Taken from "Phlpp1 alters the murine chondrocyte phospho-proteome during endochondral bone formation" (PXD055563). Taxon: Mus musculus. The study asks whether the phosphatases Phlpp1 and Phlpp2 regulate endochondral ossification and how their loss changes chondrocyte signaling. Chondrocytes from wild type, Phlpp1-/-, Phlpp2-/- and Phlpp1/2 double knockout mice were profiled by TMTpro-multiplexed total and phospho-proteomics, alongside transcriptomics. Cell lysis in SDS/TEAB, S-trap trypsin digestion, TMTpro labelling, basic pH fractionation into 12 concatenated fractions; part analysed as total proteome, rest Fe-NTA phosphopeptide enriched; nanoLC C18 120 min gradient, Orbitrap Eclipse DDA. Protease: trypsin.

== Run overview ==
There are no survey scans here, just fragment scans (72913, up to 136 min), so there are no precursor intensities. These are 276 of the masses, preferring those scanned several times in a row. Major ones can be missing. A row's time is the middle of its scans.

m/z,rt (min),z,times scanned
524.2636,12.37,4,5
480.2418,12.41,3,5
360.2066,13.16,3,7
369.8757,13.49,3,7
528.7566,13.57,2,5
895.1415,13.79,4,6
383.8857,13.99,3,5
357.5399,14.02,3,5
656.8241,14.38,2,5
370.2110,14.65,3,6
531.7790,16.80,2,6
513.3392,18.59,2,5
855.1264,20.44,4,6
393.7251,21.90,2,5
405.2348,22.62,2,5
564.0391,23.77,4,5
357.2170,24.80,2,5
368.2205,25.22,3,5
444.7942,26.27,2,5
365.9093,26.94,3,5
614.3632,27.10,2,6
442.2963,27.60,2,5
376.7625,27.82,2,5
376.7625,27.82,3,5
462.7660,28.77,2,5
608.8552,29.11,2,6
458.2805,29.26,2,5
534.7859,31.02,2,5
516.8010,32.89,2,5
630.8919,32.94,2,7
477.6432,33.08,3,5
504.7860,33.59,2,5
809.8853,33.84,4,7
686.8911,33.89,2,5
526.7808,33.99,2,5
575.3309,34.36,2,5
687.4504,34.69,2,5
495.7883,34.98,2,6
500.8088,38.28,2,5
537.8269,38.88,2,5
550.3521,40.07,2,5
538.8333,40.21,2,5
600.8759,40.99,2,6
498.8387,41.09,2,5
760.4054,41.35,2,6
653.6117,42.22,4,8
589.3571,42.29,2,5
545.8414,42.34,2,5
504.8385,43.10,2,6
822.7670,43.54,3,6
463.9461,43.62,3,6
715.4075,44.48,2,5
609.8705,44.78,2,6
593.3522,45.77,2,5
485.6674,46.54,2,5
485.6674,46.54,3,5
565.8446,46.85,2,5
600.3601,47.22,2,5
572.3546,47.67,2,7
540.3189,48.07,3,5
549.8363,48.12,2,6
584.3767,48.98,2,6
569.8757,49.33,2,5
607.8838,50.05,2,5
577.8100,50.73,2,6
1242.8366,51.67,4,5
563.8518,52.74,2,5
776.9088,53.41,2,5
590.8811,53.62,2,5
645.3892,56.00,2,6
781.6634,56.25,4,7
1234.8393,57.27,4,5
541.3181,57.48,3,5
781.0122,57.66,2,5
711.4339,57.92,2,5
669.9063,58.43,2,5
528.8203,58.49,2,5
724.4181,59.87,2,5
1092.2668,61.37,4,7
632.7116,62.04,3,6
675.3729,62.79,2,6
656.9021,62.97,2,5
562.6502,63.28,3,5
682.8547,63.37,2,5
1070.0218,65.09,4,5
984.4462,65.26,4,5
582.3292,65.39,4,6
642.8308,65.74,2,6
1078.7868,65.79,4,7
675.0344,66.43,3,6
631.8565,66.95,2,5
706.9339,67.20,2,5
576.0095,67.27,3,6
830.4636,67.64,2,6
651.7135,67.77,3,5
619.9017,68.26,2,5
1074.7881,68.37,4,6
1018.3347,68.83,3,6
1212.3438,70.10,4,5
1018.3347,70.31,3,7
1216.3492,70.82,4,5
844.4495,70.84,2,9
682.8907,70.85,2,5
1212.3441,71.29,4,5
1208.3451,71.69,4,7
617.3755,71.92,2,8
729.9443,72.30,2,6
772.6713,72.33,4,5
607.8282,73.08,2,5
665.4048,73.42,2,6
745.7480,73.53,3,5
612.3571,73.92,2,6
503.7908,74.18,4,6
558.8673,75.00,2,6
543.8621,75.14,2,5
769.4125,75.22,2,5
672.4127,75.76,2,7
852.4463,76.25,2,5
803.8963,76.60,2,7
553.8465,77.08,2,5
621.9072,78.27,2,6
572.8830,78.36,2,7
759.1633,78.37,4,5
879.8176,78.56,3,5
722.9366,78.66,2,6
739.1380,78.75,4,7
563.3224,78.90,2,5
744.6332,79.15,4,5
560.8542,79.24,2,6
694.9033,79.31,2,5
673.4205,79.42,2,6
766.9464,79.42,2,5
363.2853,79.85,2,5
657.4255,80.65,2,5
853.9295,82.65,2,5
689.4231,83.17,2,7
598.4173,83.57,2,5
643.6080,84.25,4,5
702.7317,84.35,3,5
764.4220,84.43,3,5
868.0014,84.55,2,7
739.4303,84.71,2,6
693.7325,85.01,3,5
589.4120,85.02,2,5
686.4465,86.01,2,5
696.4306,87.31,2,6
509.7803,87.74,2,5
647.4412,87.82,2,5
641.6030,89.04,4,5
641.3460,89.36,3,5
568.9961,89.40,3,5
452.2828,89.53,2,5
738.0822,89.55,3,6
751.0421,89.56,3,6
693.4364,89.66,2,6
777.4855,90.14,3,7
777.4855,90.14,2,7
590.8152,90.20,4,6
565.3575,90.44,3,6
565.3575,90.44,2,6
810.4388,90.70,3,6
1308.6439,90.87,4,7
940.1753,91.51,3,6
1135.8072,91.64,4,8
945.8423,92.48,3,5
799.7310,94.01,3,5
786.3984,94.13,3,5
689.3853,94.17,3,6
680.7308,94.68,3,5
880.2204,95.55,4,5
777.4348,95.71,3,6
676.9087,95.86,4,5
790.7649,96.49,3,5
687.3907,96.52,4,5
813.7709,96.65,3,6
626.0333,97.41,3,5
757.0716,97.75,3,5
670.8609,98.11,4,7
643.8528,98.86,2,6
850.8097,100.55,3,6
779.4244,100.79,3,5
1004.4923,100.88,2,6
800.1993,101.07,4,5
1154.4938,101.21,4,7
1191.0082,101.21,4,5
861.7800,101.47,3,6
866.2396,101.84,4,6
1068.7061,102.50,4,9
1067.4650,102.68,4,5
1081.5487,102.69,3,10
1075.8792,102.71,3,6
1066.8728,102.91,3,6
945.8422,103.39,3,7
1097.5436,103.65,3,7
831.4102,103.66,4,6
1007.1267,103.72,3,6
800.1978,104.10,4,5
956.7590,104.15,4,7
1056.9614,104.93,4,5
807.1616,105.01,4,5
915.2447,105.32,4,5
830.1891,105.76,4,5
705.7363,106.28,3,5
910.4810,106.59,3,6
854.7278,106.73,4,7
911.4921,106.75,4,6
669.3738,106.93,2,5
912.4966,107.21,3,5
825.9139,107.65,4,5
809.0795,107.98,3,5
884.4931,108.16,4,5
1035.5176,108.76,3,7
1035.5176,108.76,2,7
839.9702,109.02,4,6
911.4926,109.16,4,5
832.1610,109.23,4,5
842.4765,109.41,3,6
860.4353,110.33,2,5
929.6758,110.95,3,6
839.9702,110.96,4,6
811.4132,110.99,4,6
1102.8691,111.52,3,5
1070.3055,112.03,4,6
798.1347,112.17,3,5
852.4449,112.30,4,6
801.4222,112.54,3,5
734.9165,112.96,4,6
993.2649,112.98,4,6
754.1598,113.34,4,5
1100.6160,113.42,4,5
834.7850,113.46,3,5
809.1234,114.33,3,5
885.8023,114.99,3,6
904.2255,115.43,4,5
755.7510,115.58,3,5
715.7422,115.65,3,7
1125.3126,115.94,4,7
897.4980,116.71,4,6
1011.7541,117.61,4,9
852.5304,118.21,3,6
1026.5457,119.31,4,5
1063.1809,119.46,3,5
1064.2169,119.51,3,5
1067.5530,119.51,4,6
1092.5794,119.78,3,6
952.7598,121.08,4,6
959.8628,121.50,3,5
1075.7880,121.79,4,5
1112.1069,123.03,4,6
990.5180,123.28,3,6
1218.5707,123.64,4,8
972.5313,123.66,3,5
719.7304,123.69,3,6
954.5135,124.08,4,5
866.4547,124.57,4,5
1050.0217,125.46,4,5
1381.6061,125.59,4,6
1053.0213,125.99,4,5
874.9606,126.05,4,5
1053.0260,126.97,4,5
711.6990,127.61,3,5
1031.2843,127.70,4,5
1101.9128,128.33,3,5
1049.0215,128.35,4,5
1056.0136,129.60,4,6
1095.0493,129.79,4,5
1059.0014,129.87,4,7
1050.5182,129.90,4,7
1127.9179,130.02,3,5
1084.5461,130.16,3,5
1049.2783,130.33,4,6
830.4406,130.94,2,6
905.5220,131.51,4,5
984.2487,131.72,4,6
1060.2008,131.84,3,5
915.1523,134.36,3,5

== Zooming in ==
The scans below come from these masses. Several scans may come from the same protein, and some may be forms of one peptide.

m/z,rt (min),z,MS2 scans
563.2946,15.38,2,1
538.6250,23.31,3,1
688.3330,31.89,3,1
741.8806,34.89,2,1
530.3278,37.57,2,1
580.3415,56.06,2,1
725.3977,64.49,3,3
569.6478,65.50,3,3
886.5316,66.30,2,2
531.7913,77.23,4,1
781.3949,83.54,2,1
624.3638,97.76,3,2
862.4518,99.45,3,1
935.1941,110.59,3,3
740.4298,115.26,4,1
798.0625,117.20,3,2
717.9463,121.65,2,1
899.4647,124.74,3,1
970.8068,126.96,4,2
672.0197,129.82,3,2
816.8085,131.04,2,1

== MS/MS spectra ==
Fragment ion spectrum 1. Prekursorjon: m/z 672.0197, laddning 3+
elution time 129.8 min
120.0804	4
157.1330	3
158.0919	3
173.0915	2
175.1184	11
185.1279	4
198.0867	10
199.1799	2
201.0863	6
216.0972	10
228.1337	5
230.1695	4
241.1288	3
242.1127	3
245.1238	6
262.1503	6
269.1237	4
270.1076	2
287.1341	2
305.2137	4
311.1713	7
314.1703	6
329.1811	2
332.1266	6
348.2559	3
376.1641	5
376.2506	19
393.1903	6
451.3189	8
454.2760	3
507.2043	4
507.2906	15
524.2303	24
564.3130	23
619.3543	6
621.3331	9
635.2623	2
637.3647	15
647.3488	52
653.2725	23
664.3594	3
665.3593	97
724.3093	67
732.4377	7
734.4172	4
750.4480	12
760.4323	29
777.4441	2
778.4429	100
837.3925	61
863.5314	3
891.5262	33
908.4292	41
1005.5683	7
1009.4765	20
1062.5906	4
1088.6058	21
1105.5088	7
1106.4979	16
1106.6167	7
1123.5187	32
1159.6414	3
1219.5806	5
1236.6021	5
Candidates, best first:
  [TMTpro]-AMGTLLNTAIAEMMSR (0.99)
Source protein: Centromere/kinetochore protein zw10 homolog (Zw10, O54692)
Fragment assignments: 157.1330 int. AI-CO, 158.0919 y(1)-NH3, 173.0915 int. TA, 175.1184 y(1), 185.1279 int. AI, 198.0867 int. NT-H2O, 201.0863 int. AE, 216.0972 int. NT, 228.1337 int. LN, 245.1238 y(2)-NH3, 262.1503 y(2), 269.1237 int. NTA-H2O, 287.1341 int. NTA, 305.2137 intact tag, 311.1713 int. LNT-H2O, 314.1703 int. IAE, 329.1811 int. LNT, 332.1266 int. AEM, 348.2559 a(1), 376.1641 y(3)-NH3, 376.2506 b(1), 393.1903 y(3), 507.2043 y(4)-NH3, 507.2906 b(2), 524.2303 y(4), 564.3130 b(3), 635.2623 y(5)-H2O, 637.3647 a(4), 647.3488 b(4)-H2O, 653.2725 y(5), 665.3593 b(4), 724.3093 y(6), 750.4480 a(5), 760.4323 b(5)-H2O, 778.4429 b(5), 837.3925 y(7), 863.5314 a(6), 891.5262 b(6), 908.4292 y(8), 1005.5683 b(7), 1009.4765 y(9), 1088.6058 b(8)-H2O, 1105.5088 y(10)-H2O, 1106.4979 y(10)-NH3, 1106.6167 b(8), 1123.5187 y(10), 1159.6414 b(9)-H2O, 1219.5806 y(11)-NH3, 1236.6021 y(11)

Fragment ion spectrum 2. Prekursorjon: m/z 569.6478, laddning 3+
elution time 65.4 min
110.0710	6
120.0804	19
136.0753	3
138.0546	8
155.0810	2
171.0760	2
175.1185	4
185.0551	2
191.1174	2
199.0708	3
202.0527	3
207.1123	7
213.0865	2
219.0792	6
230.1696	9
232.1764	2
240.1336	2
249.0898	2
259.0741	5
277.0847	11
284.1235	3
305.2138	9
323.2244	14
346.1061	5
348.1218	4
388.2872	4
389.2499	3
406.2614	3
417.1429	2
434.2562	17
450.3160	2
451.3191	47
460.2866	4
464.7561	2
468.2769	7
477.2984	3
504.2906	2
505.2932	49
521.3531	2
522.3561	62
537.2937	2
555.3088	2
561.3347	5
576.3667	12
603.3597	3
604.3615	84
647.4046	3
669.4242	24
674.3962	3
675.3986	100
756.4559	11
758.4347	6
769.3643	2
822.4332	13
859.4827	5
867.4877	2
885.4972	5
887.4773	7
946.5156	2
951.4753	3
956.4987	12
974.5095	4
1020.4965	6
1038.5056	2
Candidates, best first:
  [TMTpro]-EAVAM[Oxidation]ESFAK[TMTpro] (0.99)
Source protein: T-complex protein 1 subunit beta (Cct2, P80314)
Fragment assignments: 120.0804 Imm-F, 219.0792 int. AM[Oxidation], 249.0898 int. M[Oxidation]E-CO, 259.0741 int. M[Oxidation]E-H2O, 277.0847 int. M[Oxidation]E, 305.2138 intact tag, 348.1218 int. AM[Oxidation]E, 406.2614 a(1), 434.2562 b(1), 451.3191 y(1), 477.2984 a(2), 505.2932 b(2), 522.3561 y(2), 576.3667 a(3), 604.3615 b(3), 647.4046 a(4), 669.4242 y(3), 675.3986 b(4), 756.4559 y(4), 758.4347 b(5)-CH4SO, 822.4332 b(5), 867.4877 y(5)-H2O, 885.4972 y(5), 887.4773 b(6)-CH4SO, 951.4753 b(6), 974.5095 b(7)-CH4SO, 1020.4965 b(7)-H2O, 1038.5056 b(7)

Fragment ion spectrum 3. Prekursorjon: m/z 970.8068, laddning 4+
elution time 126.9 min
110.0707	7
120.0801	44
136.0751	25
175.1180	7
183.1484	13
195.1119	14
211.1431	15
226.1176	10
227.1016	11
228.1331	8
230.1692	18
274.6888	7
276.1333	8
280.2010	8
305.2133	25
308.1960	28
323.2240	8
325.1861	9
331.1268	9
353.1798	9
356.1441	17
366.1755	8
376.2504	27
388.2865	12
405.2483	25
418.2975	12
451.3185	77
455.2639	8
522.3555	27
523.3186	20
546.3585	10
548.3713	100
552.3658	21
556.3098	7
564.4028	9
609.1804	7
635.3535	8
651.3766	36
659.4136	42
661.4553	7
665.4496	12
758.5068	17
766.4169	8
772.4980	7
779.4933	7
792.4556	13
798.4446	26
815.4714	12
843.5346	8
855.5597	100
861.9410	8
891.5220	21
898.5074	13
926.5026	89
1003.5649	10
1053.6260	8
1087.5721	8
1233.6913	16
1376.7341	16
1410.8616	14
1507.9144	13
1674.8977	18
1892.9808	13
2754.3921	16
Candidates, best first:
  [TMTpro]-AFQFQPPLPPGTPPPLPQGTPPPLFTPPLPK[TMTpro] (0.90)
Source protein: Zinc finger CCHC domain-containing protein 8 (Zcchc8, Q9CYA6)
Fragment assignments: 120.0801 Imm-F, 183.1484 int. PL-CO, 195.1119 int. PP, 211.1431 int. PL, 226.1176 int. QP, 274.6888 y(2)²⁺, 276.1333 int. FQ, 305.2133 intact tag, 308.1960 int. PPL, 353.1798 int. PPGT, 376.2504 b(1), 405.2483 int. PPLP, 451.3185 y(1), 455.2639 int. PPLF, 523.3186 b(2), 548.3713 y(2), 556.3098 int. PPLFT, 651.3766 b(3), 661.4553 y(3), 758.5068 y(4), 798.4446 b(4), 855.5597 y(5), 898.5074 a(5), 926.5026 b(5), 1233.6913 b(8), 1410.8616 y(10), 1507.9144 y(11)

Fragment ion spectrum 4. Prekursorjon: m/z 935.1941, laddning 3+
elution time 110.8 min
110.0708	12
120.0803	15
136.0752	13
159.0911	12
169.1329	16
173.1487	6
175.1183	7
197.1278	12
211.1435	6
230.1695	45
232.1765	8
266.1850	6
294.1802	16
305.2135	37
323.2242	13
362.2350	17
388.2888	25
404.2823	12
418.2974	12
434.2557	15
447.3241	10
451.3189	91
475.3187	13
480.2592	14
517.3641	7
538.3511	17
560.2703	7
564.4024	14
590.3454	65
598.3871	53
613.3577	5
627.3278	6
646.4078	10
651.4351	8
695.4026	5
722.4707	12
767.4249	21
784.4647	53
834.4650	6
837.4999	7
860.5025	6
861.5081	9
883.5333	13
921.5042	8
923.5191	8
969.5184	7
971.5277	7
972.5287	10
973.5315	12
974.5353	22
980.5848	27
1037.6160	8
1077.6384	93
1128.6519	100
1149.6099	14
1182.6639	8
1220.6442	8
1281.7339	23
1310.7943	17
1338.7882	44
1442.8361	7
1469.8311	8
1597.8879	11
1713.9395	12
Candidates, best first:
  [TMTpro]-EFK[TMTpro]DPLMQEPPVWFK[TMTpro] (0.99)
Source protein: Sigma intracellular receptor 2 (Tmem97, Q8VD00)
Fragment assignments: 120.0803 Imm-F, 159.0911 Imm-W, 169.1329 int. PV-CO, 197.1278 int. PV, 211.1435 int. PL, 294.1802 int. PPV, 305.2135 intact tag, 434.2557 b(1), 451.3189 y(1), 480.2592 int. PPVW, 598.3871 y(2), 613.3577 b(5)²⁺, 627.3278 int. PPVWF, 695.4026 int. FK[TMTpro]D, 784.4647 y(3), 883.5333 y(4), 980.5848 y(5), 1077.6384 y(6), 1128.6519 b(4), 1310.7943 a(6), 1338.7882 b(6), 1469.8311 b(7), 1597.8879 b(8)

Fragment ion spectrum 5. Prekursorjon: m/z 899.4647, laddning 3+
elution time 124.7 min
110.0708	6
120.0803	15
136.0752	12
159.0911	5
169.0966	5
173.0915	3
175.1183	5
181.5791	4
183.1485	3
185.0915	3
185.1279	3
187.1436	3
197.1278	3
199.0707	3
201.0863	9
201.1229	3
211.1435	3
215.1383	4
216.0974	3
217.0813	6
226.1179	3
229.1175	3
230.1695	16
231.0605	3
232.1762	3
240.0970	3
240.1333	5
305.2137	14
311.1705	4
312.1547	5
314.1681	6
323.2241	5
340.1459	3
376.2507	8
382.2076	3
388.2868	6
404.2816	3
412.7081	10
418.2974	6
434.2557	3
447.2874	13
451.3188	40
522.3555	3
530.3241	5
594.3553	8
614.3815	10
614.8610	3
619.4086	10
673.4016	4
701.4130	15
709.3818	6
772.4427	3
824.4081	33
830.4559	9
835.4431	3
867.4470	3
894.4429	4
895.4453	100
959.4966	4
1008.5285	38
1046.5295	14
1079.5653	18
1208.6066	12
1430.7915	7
Candidates, best first:
  [TMTpro]-AAFDDAIAELDTLSEESYK[TMTpro] (0.99)
Source protein: 14-3-3 protein epsilon (Ywhae, P62259)
Fragment assignments: 120.0803 Imm-F, 136.0752 Imm-Y, 173.0915 int. AE-CO, 185.1279 int. AI, 187.1436 int. TL-CO, 197.1278 int. TL-H2O, 199.0707 int. DT-H2O, 201.0863 int. AE, 201.1229 int. LS, 215.1383 int. TL, 217.0813 int. DT, 229.1175 int. LD, 231.0605 int. DD, 305.2137 intact tag, 314.1681 int. IAE, 376.2507 b(1), 447.2874 b(2), 451.3188 y(1), 594.3553 b(3), 614.3815 y(2), 701.4130 y(3), 709.3818 b(4), 824.4081 b(5), 830.4559 y(4), 867.4470 a(6), 895.4453 b(6), 959.4966 y(5), 1008.5285 b(7), 1046.5295 y(6), 1079.5653 b(8), 1208.6066 b(9)

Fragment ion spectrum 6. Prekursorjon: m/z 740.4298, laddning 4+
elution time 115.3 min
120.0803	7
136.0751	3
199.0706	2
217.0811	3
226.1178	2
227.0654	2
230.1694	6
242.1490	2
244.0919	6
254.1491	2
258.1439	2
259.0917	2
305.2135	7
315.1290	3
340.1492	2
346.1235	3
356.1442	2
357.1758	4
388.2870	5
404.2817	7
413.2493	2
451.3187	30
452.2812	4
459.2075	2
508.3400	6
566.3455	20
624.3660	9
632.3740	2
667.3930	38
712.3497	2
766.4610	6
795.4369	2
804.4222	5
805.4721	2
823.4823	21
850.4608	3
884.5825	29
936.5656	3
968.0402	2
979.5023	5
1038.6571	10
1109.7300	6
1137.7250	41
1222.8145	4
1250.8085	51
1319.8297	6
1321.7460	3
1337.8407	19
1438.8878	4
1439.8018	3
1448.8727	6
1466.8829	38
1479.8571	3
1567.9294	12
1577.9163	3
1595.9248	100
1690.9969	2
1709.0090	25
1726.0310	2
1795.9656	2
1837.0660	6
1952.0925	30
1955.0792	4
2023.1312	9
Candidates, best first:
  [TMTpro]-FK[TMTpro]PGVISEELQDALGVTDK[TMTpro] (0.99)
Source protein: Zinc finger CCHC domain-containing protein 8 (Zcchc8, Q9CYA6)
Fragment assignments: 120.0803 Imm-F, 199.0706 int. SE-H2O, 217.0811 int. SE, 242.1490 int. LQ, 244.0919 int. QD, 254.1491 int. PGV, 258.1439 int. GVT, 259.0917 int. EE, 305.2135 intact tag, 315.1290 int. QDA, 346.1235 int. SEE, 357.1758 int. LQD, 451.3187 y(1), 452.2812 b(1), 459.2075 int. ISEE, 566.3455 y(2), 667.3930 y(3), 766.4610 y(4), 805.4721 y(5)-H2O, 823.4823 y(5), 884.5825 b(2), 936.5656 y(6), 968.0402 b(12)-NH3²⁺, 1038.6571 b(4), 1109.7300 a(5), 1137.7250 b(5), 1222.8145 a(6), 1250.8085 b(6), 1319.8297 b(7)-H2O, 1337.8407 b(7), 1438.8878 a(8), 1448.8727 b(8)-H2O, 1466.8829 b(8), 1479.8571 parent²⁺, 1567.9294 a(9), 1577.9163 b(9)-H2O, 1595.9248 b(9), 1690.9969 b(10)-H2O, 1709.0090 b(10), 1837.0660 b(11), 1952.0925 b(12), 2023.1312 b(13)

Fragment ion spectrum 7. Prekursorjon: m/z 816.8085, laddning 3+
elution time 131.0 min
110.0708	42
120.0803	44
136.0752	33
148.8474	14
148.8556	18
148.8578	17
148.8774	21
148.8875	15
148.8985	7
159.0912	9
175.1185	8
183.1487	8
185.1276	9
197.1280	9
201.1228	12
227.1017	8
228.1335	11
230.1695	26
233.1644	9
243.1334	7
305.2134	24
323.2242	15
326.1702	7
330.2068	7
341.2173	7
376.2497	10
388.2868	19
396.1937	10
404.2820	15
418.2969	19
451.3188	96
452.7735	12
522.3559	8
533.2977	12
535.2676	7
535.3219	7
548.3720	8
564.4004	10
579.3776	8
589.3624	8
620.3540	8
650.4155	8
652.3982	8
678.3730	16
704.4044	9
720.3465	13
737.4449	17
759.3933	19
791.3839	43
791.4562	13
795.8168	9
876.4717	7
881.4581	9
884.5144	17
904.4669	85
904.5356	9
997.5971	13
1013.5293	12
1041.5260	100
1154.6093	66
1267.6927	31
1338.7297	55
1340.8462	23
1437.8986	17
Candidates, best first:
  [TMTpro]-DDANALHLLALLFSAQK[TMTpro] (0.99)
Source protein: Tetratricopeptide repeat protein 7A (Ttc7a, Q8BGB2)
Fragment assignments: 110.0708 Imm-H, 120.0803 Imm-F, 185.1276 int. AL, 305.2134 intact tag, 451.3188 y(1), 535.2676 b(2), 579.3776 y(2), 650.4155 y(3), 720.3465 b(4), 737.4449 y(4), 791.3839 b(5), 876.4717 a(6), 884.5144 y(5), 904.4669 b(6), 997.5971 y(6), 1013.5293 a(7), 1041.5260 b(7), 1154.6093 b(8), 1267.6927 b(9), 1338.7297 b(10)

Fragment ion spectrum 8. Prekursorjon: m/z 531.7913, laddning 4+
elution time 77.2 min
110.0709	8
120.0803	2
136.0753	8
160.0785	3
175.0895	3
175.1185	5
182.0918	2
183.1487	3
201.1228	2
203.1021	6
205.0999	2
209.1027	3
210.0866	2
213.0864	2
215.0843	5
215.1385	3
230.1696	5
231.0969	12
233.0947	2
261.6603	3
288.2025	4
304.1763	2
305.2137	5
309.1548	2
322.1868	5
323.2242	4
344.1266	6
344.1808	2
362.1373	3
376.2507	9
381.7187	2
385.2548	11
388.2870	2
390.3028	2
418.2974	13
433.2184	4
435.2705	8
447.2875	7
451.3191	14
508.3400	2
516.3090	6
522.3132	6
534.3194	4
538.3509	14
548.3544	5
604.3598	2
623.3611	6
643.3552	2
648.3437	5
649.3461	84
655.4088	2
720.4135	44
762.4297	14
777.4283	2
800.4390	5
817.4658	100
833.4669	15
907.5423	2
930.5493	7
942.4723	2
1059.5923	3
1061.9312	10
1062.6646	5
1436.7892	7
Candidates, best first:
  [TMTpro]-AASDIAMTELPPTHPIR (0.99)
Source protein: 14-3-3 protein epsilon (Ywhae, P62259)
Fragment assignments: 110.0709 Imm-H, 175.1185 y(1), 203.1021 int. TE-CO, 205.0999 int. MT-CO, 213.0864 int. TE-H2O, 215.0843 int. MT-H2O, 231.0969 int. TE, 233.0947 int. MT, 261.6603 y(4)²⁺, 288.2025 y(2), 305.2137 intact tag, 344.1266 int. MTE-H2O, 344.1808 int. TEL, 362.1373 int. MTE, 376.2507 b(1), 385.2548 y(3), 433.2184 int. PPTH, 447.2875 b(2), 516.3090 b(3)-H2O, 522.3132 y(4), 534.3194 b(3), 623.3611 y(5), 643.3552 int. PPTHPI, 649.3461 b(4), 720.4135 y(6), 762.4297 b(5), 800.4390 y(7)-NH3, 817.4658 y(7), 833.4669 b(6), 930.5493 y(8), 1059.5923 y(9)

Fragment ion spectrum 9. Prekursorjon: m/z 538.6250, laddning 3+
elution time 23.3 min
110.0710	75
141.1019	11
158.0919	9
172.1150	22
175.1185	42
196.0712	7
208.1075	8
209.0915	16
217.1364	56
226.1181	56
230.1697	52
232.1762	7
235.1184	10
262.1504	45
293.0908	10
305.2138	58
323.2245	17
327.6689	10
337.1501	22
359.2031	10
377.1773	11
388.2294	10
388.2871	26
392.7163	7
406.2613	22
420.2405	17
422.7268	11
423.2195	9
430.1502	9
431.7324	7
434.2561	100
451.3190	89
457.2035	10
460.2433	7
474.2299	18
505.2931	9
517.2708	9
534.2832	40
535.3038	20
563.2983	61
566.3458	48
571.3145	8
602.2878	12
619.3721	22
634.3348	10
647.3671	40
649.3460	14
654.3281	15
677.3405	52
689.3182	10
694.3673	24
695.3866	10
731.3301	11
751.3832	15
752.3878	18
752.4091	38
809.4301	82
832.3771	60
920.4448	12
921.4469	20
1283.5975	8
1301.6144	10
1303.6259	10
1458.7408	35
Candidates, best first:
  EENK[TMTpro]GGEDK[TMTpro] (0.99)
Source protein: 14-3-3 protein epsilon (Ywhae, P62259)
Fragment assignments: 305.2138 intact tag, 422.7268 b(5)-H2O²⁺, 423.2195 b(5)-NH3²⁺, 431.7324 b(5)²⁺, 451.3190 y(1), 460.2433 b(6)²⁺, 566.3458 y(2), 695.3866 y(3), 752.4091 y(4), 809.4301 y(5)

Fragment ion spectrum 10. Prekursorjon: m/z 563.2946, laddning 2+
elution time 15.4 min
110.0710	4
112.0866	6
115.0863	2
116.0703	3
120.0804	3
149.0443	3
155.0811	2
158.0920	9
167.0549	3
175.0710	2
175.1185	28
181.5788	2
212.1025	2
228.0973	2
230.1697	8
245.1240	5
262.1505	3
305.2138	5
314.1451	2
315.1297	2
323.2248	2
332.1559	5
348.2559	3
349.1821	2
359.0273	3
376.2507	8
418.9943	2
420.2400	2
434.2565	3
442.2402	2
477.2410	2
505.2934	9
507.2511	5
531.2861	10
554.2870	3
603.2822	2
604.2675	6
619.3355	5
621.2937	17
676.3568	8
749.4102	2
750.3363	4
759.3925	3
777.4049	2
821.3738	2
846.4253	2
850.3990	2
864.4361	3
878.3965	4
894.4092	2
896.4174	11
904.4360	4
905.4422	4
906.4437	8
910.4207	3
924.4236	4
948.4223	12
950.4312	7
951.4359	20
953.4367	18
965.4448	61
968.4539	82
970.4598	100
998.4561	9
Candidates, best first:
  [TMTpro]-AENGTSSR (0.99)
Source protein: Translocating chain-associated membrane protein 2 (Tram2, Q924Z5)
Fragment assignments: 112.0866 Imm-R-NH3, 158.0920 y(1)-NH3, 175.1185 y(1), 245.1240 y(2)-NH3, 262.1505 y(2), 305.2138 intact tag, 332.1559 y(3)-NH3, 348.2559 a(1), 349.1821 y(3), 376.2507 b(1), 505.2934 b(2), 507.2511 y(5), 554.2870 parent-H2O²⁺, 603.2822 y(6)-H2O, 604.2675 y(6)-NH3, 619.3355 b(3), 621.2937 y(6), 676.3568 b(4), 749.4102 a(5), 750.3363 y(7), 759.3925 b(5)-H2O, 777.4049 b(5), 846.4253 b(6)-H2O, 864.4361 b(6)

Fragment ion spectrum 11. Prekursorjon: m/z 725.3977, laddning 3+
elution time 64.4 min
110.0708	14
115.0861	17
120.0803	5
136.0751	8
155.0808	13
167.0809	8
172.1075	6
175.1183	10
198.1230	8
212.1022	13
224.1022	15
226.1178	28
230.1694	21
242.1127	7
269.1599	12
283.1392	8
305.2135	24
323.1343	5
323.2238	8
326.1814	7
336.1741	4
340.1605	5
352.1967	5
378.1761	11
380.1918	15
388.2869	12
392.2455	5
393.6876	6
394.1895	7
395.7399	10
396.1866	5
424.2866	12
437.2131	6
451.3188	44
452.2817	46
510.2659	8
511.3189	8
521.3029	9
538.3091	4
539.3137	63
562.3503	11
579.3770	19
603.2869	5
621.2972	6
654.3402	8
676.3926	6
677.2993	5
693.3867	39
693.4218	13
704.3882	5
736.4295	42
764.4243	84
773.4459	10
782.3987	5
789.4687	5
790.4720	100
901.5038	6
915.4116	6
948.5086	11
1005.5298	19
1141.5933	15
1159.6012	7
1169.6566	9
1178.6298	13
Candidates, best first:
  [TMTpro]-FSPGAPSGPGPQPNQK[TMTpro] (0.99)
Source protein: Zyxin (Zyx, Q62523)
Fragment assignments: 120.0803 Imm-F, 155.0808 int. PG, 198.1230 int. PQ-CO, 212.1022 int. PN, 224.1022 int. SPG-H2O, 226.1178 int. PQ, 242.1127 int. SPG, 283.1392 int. GPQ, 305.2135 intact tag, 340.1605 int. QPN, 380.1918 int. PGPQ, 395.7399 y(4)²⁺, 396.1866 int. PSGPG, 424.2866 a(1), 437.2131 int. PQPN, 451.3188 y(1), 452.2817 b(1), 511.3189 a(2), 521.3029 b(2)-H2O, 539.3137 b(2), 562.3503 y(2)-NH3, 579.3770 y(2), 676.3926 y(3)-NH3, 693.3867 b(4), 693.4218 y(3), 736.4295 a(5), 764.4243 b(5), 773.4459 y(4)-NH3, 790.4720 y(4), 901.5038 y(5)-NH3, 948.5086 b(7), 1005.5298 b(8), 1141.5933 b(10)-H2O, 1159.6012 b(10), 1169.6566 y(8)

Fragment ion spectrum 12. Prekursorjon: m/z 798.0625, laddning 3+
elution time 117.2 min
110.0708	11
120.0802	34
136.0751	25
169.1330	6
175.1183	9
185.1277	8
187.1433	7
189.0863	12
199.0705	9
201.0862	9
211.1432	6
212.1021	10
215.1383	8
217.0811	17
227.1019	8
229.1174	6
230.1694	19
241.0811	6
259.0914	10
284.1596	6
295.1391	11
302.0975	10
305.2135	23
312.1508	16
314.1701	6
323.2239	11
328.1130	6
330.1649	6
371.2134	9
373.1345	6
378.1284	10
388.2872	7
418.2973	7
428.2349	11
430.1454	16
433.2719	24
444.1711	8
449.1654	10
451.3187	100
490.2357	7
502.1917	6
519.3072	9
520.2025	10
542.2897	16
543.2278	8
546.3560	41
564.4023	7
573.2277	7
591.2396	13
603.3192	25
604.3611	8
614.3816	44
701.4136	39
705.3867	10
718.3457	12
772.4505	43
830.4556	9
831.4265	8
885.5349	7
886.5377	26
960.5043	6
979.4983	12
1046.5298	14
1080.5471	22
Compared with scan 5, this peptide measures about 304.21 Da lighter. Recurring here: that scan's y(1), y(2), y(3), y(4) and y(6). Moved by the same mass: scan 5's b(5) to 520.2025, b(6) to 591.2396.
Candidates, best first:
  AAFDDAIAELDTLSEESYK[TMTpro] (0.90)
Source protein: 14-3-3 protein epsilon (Ywhae, P62259)
Fragment assignments: 120.0802 Imm-F, 136.0751 Imm-Y, 302.0975 int. DDA, 305.2135 intact tag, 314.1701 int. IAE, 330.1649 int. LDT, 378.1284 int. FDD, 449.1654 int. AFDD, 451.3187 y(1), 502.1917 b(5)-H2O, 520.2025 b(5), 573.2277 b(6)-H2O, 591.2396 b(6), 614.3816 y(2), 701.4136 y(3), 830.4556 y(4), 1046.5298 y(6)

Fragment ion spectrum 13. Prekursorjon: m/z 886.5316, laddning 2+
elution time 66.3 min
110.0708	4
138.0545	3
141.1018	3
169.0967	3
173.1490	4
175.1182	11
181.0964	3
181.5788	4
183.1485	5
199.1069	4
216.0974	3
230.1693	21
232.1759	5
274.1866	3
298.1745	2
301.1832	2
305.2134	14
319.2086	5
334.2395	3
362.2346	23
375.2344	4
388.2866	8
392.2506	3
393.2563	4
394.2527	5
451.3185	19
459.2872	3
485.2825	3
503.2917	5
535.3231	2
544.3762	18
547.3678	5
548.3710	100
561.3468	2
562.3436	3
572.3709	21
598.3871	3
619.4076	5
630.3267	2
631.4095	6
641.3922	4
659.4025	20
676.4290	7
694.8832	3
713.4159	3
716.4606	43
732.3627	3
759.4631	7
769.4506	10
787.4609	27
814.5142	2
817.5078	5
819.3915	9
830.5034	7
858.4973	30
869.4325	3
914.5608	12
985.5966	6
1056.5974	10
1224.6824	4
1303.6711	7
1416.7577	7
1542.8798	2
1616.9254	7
Candidates, best first:
  [TMTpro]-GPLSQAPTPAPK[TMTpro] (0.99)
Source protein: Zyxin (Zyx, Q62523)
Fragment assignments: 141.1018 int. AP-CO, 169.0967 int. AP, 181.0964 int. PT-H2O, 199.1069 int. PT, 216.0974 int. SQ, 298.1745 int. PLS, 305.2134 intact tag, 334.2395 a(1), 362.2346 b(1), 451.3185 y(1), 459.2872 b(2), 544.3762 a(3), 548.3710 y(2), 572.3709 b(3), 619.4076 y(3), 631.4095 a(4), 641.3922 b(4)-H2O, 659.4025 b(4), 716.4606 y(4), 759.4631 a(5), 769.4506 b(5)-H2O, 787.4609 b(5), 817.5078 y(5), 830.5034 a(6), 858.4973 b(6), 914.5608 y(6), 985.5966 y(7), 1056.5974 b(8), 1224.6824 b(10)

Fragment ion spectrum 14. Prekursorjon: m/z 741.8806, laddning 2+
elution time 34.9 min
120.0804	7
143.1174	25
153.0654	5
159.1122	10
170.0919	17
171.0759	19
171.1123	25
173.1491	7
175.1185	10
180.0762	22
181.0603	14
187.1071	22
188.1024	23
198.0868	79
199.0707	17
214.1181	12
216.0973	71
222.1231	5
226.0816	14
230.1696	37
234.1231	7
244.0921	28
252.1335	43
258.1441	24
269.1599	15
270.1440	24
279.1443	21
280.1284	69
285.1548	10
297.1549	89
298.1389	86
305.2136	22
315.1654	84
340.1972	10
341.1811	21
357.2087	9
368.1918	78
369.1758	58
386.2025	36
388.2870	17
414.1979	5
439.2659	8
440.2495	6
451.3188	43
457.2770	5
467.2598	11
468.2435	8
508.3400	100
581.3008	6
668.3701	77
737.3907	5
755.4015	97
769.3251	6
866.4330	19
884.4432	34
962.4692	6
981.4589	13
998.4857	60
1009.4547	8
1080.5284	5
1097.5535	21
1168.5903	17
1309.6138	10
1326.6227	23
Candidates, best first:
  QSVAVNESC[Carbamidomethyl]GK[TMTpro] (0.99)
Source protein: Zyxin (Zyx, Q62523)
Fragment assignments: 143.1174 int. VA-CO, 159.1122 int. SV-CO, 171.1123 int. VA, 187.1071 int. SV, 188.1024 a(2), 198.0868 b(2)-H2O, 199.0707 b(2)-NH3, 214.1181 int. VN, 216.0973 b(2), 226.0816 int. NE-H2O, 244.0921 int. NE, 258.1441 int. SVA, 285.1548 int. AVN, 297.1549 b(3)-H2O, 298.1389 b(3)-NH3, 305.2136 intact tag, 315.1654 b(3), 368.1918 b(4)-H2O, 369.1758 b(4)-NH3, 386.2025 b(4), 414.1979 int. AVNE, 451.3188 y(1), 467.2598 b(5)-H2O, 468.2435 b(5)-NH3, 508.3400 y(2), 581.3008 b(6)-H2O, 668.3701 y(3), 737.3907 y(4)-H2O, 755.4015 y(4), 866.4330 y(5)-H2O, 884.4432 y(5), 981.4589 y(6)-NH3, 998.4857 y(6), 1080.5284 y(7)-NH3, 1097.5535 y(7), 1168.5903 y(8)

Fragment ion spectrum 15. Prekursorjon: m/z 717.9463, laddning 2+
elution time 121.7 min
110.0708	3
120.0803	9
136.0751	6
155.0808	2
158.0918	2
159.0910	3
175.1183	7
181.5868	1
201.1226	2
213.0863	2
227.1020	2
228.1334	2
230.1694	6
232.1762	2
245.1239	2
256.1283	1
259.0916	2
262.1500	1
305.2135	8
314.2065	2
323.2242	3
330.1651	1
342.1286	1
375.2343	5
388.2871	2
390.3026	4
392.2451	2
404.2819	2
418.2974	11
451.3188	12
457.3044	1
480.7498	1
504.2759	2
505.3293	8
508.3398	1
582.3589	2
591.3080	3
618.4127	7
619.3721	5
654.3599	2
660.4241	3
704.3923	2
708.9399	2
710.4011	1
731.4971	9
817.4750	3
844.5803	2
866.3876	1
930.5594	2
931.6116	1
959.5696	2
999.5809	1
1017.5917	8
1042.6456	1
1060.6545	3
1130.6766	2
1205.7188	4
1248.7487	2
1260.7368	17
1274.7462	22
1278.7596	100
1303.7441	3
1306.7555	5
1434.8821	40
Candidates, best first:
  [TMTpro]-LSLLLSEISR (0.99)
Source protein: Pachytene checkpoint protein 2 homolog (Trip13, Q3UA06)
Fragment assignments: 158.0918 y(1)-NH3, 175.1183 y(1), 245.1239 y(2)-NH3, 262.1500 y(2), 305.2135 intact tag, 314.2065 int. SLL, 330.1651 int. LSE, 375.2343 y(3), 390.3026 a(1), 418.2974 b(1), 504.2759 y(4), 505.3293 b(2), 591.3080 y(5), 618.4127 b(3), 704.3923 y(6), 708.9399 parent-H2O²⁺, 731.4971 b(4), 817.4750 y(7), 844.5803 b(5), 930.5594 y(8), 931.6116 b(6), 999.5809 y(9)-H2O, 1017.5917 y(9), 1042.6456 b(7)-H2O, 1060.6545 b(7), 1434.8821 parent

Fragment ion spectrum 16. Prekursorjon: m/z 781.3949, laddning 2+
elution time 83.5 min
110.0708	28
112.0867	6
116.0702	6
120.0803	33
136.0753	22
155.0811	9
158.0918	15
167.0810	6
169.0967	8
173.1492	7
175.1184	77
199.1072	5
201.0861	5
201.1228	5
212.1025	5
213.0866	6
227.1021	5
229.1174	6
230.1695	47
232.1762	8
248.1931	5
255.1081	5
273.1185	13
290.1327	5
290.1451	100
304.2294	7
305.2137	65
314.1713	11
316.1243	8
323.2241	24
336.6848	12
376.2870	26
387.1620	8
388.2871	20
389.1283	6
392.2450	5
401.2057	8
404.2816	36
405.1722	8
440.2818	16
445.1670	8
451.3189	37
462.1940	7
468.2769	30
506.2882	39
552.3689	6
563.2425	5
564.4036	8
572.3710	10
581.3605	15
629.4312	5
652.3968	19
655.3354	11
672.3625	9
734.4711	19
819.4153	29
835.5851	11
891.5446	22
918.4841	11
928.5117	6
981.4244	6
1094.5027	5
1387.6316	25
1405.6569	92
Candidates, best first:
  [TMTpro]-YLAEFATGN[Deamidated]DR (0.99)
Source protein: 14-3-3 protein epsilon (Ywhae, P62259)
Fragment assignments: 112.0867 Imm-R-NH3, 120.0803 Imm-F, 136.0753 Imm-Y, 158.0918 y(1)-NH3, 175.1184 y(1), 273.1185 y(2)-NH3, 290.1451 y(2), 305.2137 intact tag, 314.1713 int. LAE, 387.1620 y(3)-H2O, 389.1283 int. TGN[Deamidated]D, 405.1722 y(3), 440.2818 a(1), 445.1670 y(4)-NH3, 462.1940 y(4), 468.2769 b(1), 563.2425 y(5), 581.3605 b(2), 652.3968 b(3), 928.5117 b(5), 981.4244 y(9), 1094.5027 y(10)

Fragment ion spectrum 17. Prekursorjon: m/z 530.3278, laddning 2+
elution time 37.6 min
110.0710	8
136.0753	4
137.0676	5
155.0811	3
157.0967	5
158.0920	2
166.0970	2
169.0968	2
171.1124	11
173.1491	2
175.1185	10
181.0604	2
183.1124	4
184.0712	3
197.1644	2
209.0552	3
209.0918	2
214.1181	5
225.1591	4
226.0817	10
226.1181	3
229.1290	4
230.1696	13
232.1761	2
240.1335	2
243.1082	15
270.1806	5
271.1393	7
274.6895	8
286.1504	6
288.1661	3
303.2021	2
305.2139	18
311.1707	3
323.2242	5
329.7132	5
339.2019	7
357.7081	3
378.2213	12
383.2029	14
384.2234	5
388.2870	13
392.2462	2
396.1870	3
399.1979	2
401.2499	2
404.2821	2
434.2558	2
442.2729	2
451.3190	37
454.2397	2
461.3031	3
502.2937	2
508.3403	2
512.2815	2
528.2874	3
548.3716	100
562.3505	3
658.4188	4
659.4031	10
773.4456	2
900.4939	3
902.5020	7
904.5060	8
Candidates, best first:
  IGVNQPK[TMTpro] (0.95)
Source protein: T-complex protein 1 subunit beta (Cct2, P80314)
Fragment assignments: 171.1124 b(2), 270.1806 b(3), 271.1393 int. GVN, 305.2139 intact tag, 384.2234 b(4), 399.1979 int. GVNQ, 451.3190 y(1), 512.2815 b(5), 548.3716 y(2), 658.4188 y(3)-H2O, 659.4031 y(3)-NH3, 773.4456 y(4)-NH3

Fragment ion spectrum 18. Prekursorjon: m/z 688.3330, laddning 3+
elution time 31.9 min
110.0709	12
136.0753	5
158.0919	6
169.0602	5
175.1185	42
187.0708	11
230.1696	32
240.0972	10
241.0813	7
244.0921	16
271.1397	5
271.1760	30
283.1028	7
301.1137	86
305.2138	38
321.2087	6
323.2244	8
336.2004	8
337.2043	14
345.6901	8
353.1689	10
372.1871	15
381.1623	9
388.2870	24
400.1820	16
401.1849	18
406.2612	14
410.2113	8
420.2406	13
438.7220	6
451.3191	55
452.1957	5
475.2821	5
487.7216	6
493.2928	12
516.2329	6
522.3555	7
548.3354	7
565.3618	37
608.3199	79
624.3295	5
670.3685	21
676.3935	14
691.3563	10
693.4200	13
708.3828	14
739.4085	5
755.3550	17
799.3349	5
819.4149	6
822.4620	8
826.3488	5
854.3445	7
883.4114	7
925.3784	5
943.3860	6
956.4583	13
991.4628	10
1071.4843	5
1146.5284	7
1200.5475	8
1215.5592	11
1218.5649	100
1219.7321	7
Candidates, best first:
  [TMTpro]-TSDM[Oxidation]QGDGEEQNK[TMTpro] (0.99)
Source protein: 14-3-3 protein epsilon (Ywhae, P62259)
Fragment assignments: 301.1137 int. QGD, 305.2138 intact tag, 406.2612 b(1), 451.3191 y(1), 475.2821 b(2)-H2O, 493.2928 b(2), 548.3354 y(2)-NH3, 565.3618 y(2), 608.3199 b(3), 676.3935 y(3)-NH3, 691.3563 b(4)-CH4SO, 693.4200 y(3), 755.3550 b(4), 819.4149 b(5)-CH4SO, 822.4620 y(4), 883.4114 b(5), 991.4628 b(7)-CH4SO

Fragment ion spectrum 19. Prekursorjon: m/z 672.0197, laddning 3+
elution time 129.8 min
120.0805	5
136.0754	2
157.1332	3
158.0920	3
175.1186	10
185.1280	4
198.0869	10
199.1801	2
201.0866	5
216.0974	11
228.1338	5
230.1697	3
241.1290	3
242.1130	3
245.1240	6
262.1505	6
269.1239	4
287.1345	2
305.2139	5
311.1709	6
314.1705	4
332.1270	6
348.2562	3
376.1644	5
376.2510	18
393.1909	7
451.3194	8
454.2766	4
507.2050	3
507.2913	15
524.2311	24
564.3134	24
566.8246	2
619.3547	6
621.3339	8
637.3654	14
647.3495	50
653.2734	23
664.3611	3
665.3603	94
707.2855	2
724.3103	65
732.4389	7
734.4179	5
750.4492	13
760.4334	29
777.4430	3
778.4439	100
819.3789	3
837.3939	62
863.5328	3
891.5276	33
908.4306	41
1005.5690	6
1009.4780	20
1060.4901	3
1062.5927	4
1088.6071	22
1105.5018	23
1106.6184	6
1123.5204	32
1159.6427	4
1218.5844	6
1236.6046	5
Same precursor as scan 1 and at about the same time. Recurring here: that scan's y(4), y(5), y(6), y(7), y(8), y(9), y(10) and y(11).
Candidates, best first:
  [TMTpro]-AMGTLLNTAIAEMMSR (0.99)
Source protein: Centromere/kinetochore protein zw10 homolog (Zw10, O54692)
Fragment assignments: 157.1332 int. AI-CO, 158.0920 y(1)-NH3, 175.1186 y(1), 185.1280 int. AI, 198.0869 int. NT-H2O, 201.0866 int. AE, 216.0974 int. NT, 228.1338 int. LN, 245.1240 y(2)-NH3, 262.1505 y(2), 269.1239 int. NTA-H2O, 287.1345 int. NTA, 305.2139 intact tag, 314.1705 int. IAE, 332.1270 int. AEM, 348.2562 a(1), 376.1644 y(3)-NH3, 376.2510 b(1), 393.1909 y(3), 507.2050 y(4)-NH3, 507.2913 b(2), 524.2311 y(4), 564.3134 b(3), 637.3654 a(4), 647.3495 b(4)-H2O, 653.2734 y(5), 665.3603 b(4), 707.2855 y(6)-NH3, 724.3103 y(6), 750.4492 a(5), 760.4334 b(5)-H2O, 778.4439 b(5), 819.3789 y(7)-H2O, 837.3939 y(7), 863.5328 a(6), 891.5276 b(6), 908.4306 y(8), 1005.5690 b(7), 1009.4780 y(9), 1088.6071 b(8)-H2O, 1105.5018 y(10)-H2O, 1106.6184 b(8), 1123.5204 y(10), 1159.6427 b(9)-H2O, 1218.5844 y(11)-H2O, 1236.6046 y(11)

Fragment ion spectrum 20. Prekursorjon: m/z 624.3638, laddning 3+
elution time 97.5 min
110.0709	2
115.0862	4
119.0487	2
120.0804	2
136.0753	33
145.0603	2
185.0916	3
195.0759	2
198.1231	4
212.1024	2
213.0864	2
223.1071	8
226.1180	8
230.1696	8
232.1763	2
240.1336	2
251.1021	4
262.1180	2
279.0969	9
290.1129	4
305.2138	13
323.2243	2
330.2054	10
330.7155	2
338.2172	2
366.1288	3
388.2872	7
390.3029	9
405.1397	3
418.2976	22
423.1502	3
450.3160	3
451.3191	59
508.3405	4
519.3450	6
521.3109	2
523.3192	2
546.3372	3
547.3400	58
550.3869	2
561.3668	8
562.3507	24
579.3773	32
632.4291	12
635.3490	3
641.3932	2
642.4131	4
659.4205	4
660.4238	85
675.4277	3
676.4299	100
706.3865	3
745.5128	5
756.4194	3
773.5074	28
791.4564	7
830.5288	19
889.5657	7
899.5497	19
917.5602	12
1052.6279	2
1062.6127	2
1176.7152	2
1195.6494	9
Candidates, best first:
  [TMTpro]-IELLGSYDPQK[TMTpro] (0.99)
Source protein: Isoform 2 of Low molecular weight phosphotyrosine protein phosphatase (Acp1, Q9D358-2) (or a close relative)
Fragment assignments: 136.0753 Imm-Y, 145.0603 int. GS, 185.0916 int. DP-CO, 198.1231 int. PQ-CO, 213.0864 int. DP, 223.1071 int. SY-CO, 226.1180 int. PQ, 251.1021 int. SY, 279.0969 int. YD, 305.2138 intact tag, 330.2054 y(3)-NH3²⁺, 366.1288 int. SYD, 390.3029 a(1), 418.2976 b(1), 423.1502 int. GSYD, 451.3191 y(1), 519.3450 a(2), 547.3400 b(2), 561.3668 y(2)-H2O, 562.3507 y(2)-NH3, 579.3773 y(2), 632.4291 a(3), 642.4131 b(3)-H2O, 660.4238 b(3), 676.4299 y(3), 745.5128 a(4), 773.5074 b(4), 791.4564 y(4), 830.5288 b(5), 889.5657 a(6), 899.5497 b(6)-H2O, 917.5602 b(6), 1062.6127 b(7)-H2O, 1195.6494 b(8)

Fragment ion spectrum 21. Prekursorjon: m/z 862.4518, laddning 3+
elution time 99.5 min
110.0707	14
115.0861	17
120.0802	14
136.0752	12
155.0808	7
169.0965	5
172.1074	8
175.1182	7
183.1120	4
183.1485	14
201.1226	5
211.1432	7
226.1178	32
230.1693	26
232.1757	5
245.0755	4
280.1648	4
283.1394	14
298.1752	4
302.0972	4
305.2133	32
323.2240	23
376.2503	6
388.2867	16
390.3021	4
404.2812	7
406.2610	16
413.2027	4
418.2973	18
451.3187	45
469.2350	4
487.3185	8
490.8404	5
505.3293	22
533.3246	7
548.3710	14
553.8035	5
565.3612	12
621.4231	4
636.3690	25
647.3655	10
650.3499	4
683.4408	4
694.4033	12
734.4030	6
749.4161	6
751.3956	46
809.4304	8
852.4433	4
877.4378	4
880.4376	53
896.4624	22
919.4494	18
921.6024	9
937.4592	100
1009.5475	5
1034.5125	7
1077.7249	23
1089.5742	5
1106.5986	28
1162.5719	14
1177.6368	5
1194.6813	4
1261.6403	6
Candidates, best first:
  [TMTpro]-TVMDEGPQVFAPLSDENK[TMTpro] (0.99)
Source protein: Centromere/kinetochore protein zw10 homolog (Zw10, O54692)
Fragment assignments: 120.0802 Imm-F, 155.0808 int. GP, 169.0965 int. AP, 183.1120 int. LS-H2O, 183.1485 int. PL-CO, 201.1226 int. LS, 211.1432 int. PL, 226.1178 int. PQ, 245.0755 int. DE, 280.1648 int. PLS-H2O, 283.1394 int. GPQ, 298.1752 int. PLS, 302.0972 int. DEG, 305.2133 intact tag, 406.2610 b(1), 413.2027 int. PLSD, 451.3187 y(1), 487.3185 b(2)-H2O, 505.3293 b(2), 553.8035 y(7)²⁺, 565.3612 y(2), 636.3690 b(3), 694.4033 y(3), 751.3956 b(4), 809.4304 y(4), 852.4433 a(5), 880.4376 b(5), 896.4624 y(5), 919.4494 b(6)-H2O, 937.4592 b(6), 1009.5475 y(6), 1034.5125 b(7), 1089.5742 y(7)-NH3, 1106.5986 y(7), 1162.5719 b(8), 1177.6368 y(8), 1261.6403 b(9)

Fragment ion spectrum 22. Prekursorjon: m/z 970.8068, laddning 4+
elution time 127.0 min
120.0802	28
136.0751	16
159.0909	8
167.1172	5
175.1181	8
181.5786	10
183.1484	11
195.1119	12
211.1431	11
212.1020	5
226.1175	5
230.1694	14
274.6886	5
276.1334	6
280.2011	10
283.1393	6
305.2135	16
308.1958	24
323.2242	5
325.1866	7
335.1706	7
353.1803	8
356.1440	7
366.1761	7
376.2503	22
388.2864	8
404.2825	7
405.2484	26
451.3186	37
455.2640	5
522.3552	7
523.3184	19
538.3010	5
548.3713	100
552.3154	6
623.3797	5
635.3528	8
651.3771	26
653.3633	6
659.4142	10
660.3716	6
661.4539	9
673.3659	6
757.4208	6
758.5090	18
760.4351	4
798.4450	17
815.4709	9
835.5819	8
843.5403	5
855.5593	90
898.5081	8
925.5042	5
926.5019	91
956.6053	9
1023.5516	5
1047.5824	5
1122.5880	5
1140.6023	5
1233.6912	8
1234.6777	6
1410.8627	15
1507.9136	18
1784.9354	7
Same precursor as scan 3 and at about the same time. The peaks in common include that scan's y(1), y(2), y(2)²⁺, y(3), y(4), y(5), y(10) and y(11).
Candidates, best first:
  [TMTpro]-AFQFQPPLPPGTPPPLPQGTPPPLFTPPLPK[TMTpro] (0.99)
Source protein: Zinc finger CCHC domain-containing protein 8 (Zcchc8, Q9CYA6)
Fragment assignments: 120.0802 Imm-F, 167.1172 int. PP-CO, 183.1484 int. PL-CO, 195.1119 int. PP, 211.1431 int. PL, 226.1175 int. QP, 274.6886 y(2)²⁺, 276.1334 int. FQ, 283.1393 int. PQG, 305.2135 intact tag, 308.1958 int. PPL, 353.1803 int. PPGT, 376.2503 b(1), 405.2484 int. PPLP, 451.3186 y(1), 455.2640 int. PPLF, 523.3184 b(2), 548.3713 y(2), 552.3154 int. PPPLF, 623.3797 a(3), 651.3771 b(3), 653.3633 int. PPPLFT, 661.4539 y(3), 758.5090 y(4), 798.4450 b(4), 855.5593 y(5), 898.5081 a(5), 926.5019 b(5), 956.6053 y(6), 1023.5516 b(6), 1233.6912 b(8), 1410.8627 y(10), 1507.9136 y(11)

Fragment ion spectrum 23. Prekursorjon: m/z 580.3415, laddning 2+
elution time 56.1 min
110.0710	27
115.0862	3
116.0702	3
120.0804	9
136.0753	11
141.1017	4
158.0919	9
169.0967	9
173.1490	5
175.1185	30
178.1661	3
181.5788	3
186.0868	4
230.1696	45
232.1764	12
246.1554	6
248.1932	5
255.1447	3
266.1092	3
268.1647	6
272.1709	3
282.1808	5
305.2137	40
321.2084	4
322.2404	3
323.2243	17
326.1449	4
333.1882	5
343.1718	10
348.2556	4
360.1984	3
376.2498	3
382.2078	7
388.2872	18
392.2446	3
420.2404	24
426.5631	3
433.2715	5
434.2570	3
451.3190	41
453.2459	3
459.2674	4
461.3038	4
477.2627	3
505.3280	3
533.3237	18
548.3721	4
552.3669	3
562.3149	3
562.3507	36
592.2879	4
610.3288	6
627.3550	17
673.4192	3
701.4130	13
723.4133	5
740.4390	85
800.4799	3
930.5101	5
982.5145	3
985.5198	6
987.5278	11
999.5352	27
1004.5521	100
Candidates, best first:
  [TMTpro]-DLPAVNAR (0.99)
Source protein: Beta-1,4 N-acetylgalactosaminyltransferase 2 (B4galnt2, Q09199)
Fragment assignments: 158.0919 y(1)-NH3, 175.1185 y(1), 246.1554 y(2), 268.1647 int. PAV, 282.1808 int. LPA, 305.2137 intact tag, 343.1718 y(3)-NH3, 360.1984 y(3), 382.2078 int. PAVN, 392.2446 a(1), 420.2404 b(1), 453.2459 int. PAVNA, 459.2674 y(4), 505.3280 a(2), 533.3237 b(2), 610.3288 y(6)-NH3, 627.3550 y(6), 673.4192 a(4), 701.4130 b(4), 723.4133 y(7)-NH3, 740.4390 y(7), 800.4799 b(5)

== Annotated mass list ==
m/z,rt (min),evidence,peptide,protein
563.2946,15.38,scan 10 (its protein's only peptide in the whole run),[TMTpro]-AENGTSSR,Tram2 (rests on one peptide)
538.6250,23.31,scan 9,EENK[TMTpro]GGEDK[TMTpro],Ywhae
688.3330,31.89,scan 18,[TMTpro]-TSDM[Oxidation]QGDGEEQNK[TMTpro],Ywhae
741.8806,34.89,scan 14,QSVAVNESC[Carbamidomethyl]GK[TMTpro],Zyx
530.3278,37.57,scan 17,IGVNQPK[TMTpro],Cct2
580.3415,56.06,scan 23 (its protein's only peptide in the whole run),[TMTpro]-DLPAVNAR,B4galnt2 (rests on one peptide)
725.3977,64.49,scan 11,[TMTpro]-FSPGAPSGPGPQPNQK[TMTpro],Zyx
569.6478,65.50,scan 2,[TMTpro]-EAVAM[Oxidation]ESFAK[TMTpro],Cct2
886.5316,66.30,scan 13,[TMTpro]-GPLSQAPTPAPK[TMTpro],Zyx
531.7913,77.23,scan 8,[TMTpro]-AASDIAMTELPPTHPIR,Ywhae
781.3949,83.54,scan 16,[TMTpro]-YLAEFATGN[Deamidated]DR,Ywhae
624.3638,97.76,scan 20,[TMTpro]-IELLGSYDPQK[TMTpro],Acp1 (or a close relative)
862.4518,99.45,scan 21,[TMTpro]-TVMDEGPQVFAPLSDENK[TMTpro],Zw10
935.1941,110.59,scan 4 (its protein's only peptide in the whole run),[TMTpro]-EFK[TMTpro]DPLMQEPPVWFK[TMTpro],Tmem97 (rests on one peptide)
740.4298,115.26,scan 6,[TMTpro]-FK[TMTpro]PGVISEELQDALGVTDK[TMTpro],Zcchc8
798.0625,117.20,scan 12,AAFDDAIAELDTLSEESYK[TMTpro],Ywhae
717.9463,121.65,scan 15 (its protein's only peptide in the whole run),[TMTpro]-LSLLLSEISR,Trip13 (rests on one peptide)
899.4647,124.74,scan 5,[TMTpro]-AAFDDAIAELDTLSEESYK[TMTpro],Ywhae
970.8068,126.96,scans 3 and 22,[TMTpro]-AFQFQPPLPPGTPPPLPQGTPPPLFTPPLPK[TMTpro],Zcchc8
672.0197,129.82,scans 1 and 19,[TMTpro]-AMGTLLNTAIAEMMSR,Zw10
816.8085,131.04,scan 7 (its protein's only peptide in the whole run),[TMTpro]-DDANALHLLALLFSAQK[TMTpro],Ttc7a (rests on one peptide)

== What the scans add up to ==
- Scans 1, 19 and 21: 2 peptides of Centromere/kinetochore protein zw10 homolog (Zw10, O54692). These scans cover residues 652-667 and 688-705 of its 779 residues.
- Scans 2 and 17: 2 peptides of T-complex protein 1 subunit beta (Cct2, P80314). These scans cover residues 224-230 and 432-441 of its 535 residues.
- Scans 3, 6 and 22: 2 peptides of Zinc finger CCHC domain-containing protein 8 (Zcchc8, Q9CYA6). These scans cover residues 289-307 and 463-493 of its 709 residues.
- Scans 5, 8, 9, 12, 16 and 18: 5 peptides of 14-3-3 protein epsilon (Ywhae, P62259). These scans cover residues 70-78, 131-141, 154-170, 197-215 and 232-244 of its 255 residues.
- Scans 11, 13 and 14: 3 peptides of Zyxin (Zyx, Q62523). These scans cover residues 245-256, 271-286 and 368-378 of its 564 residues.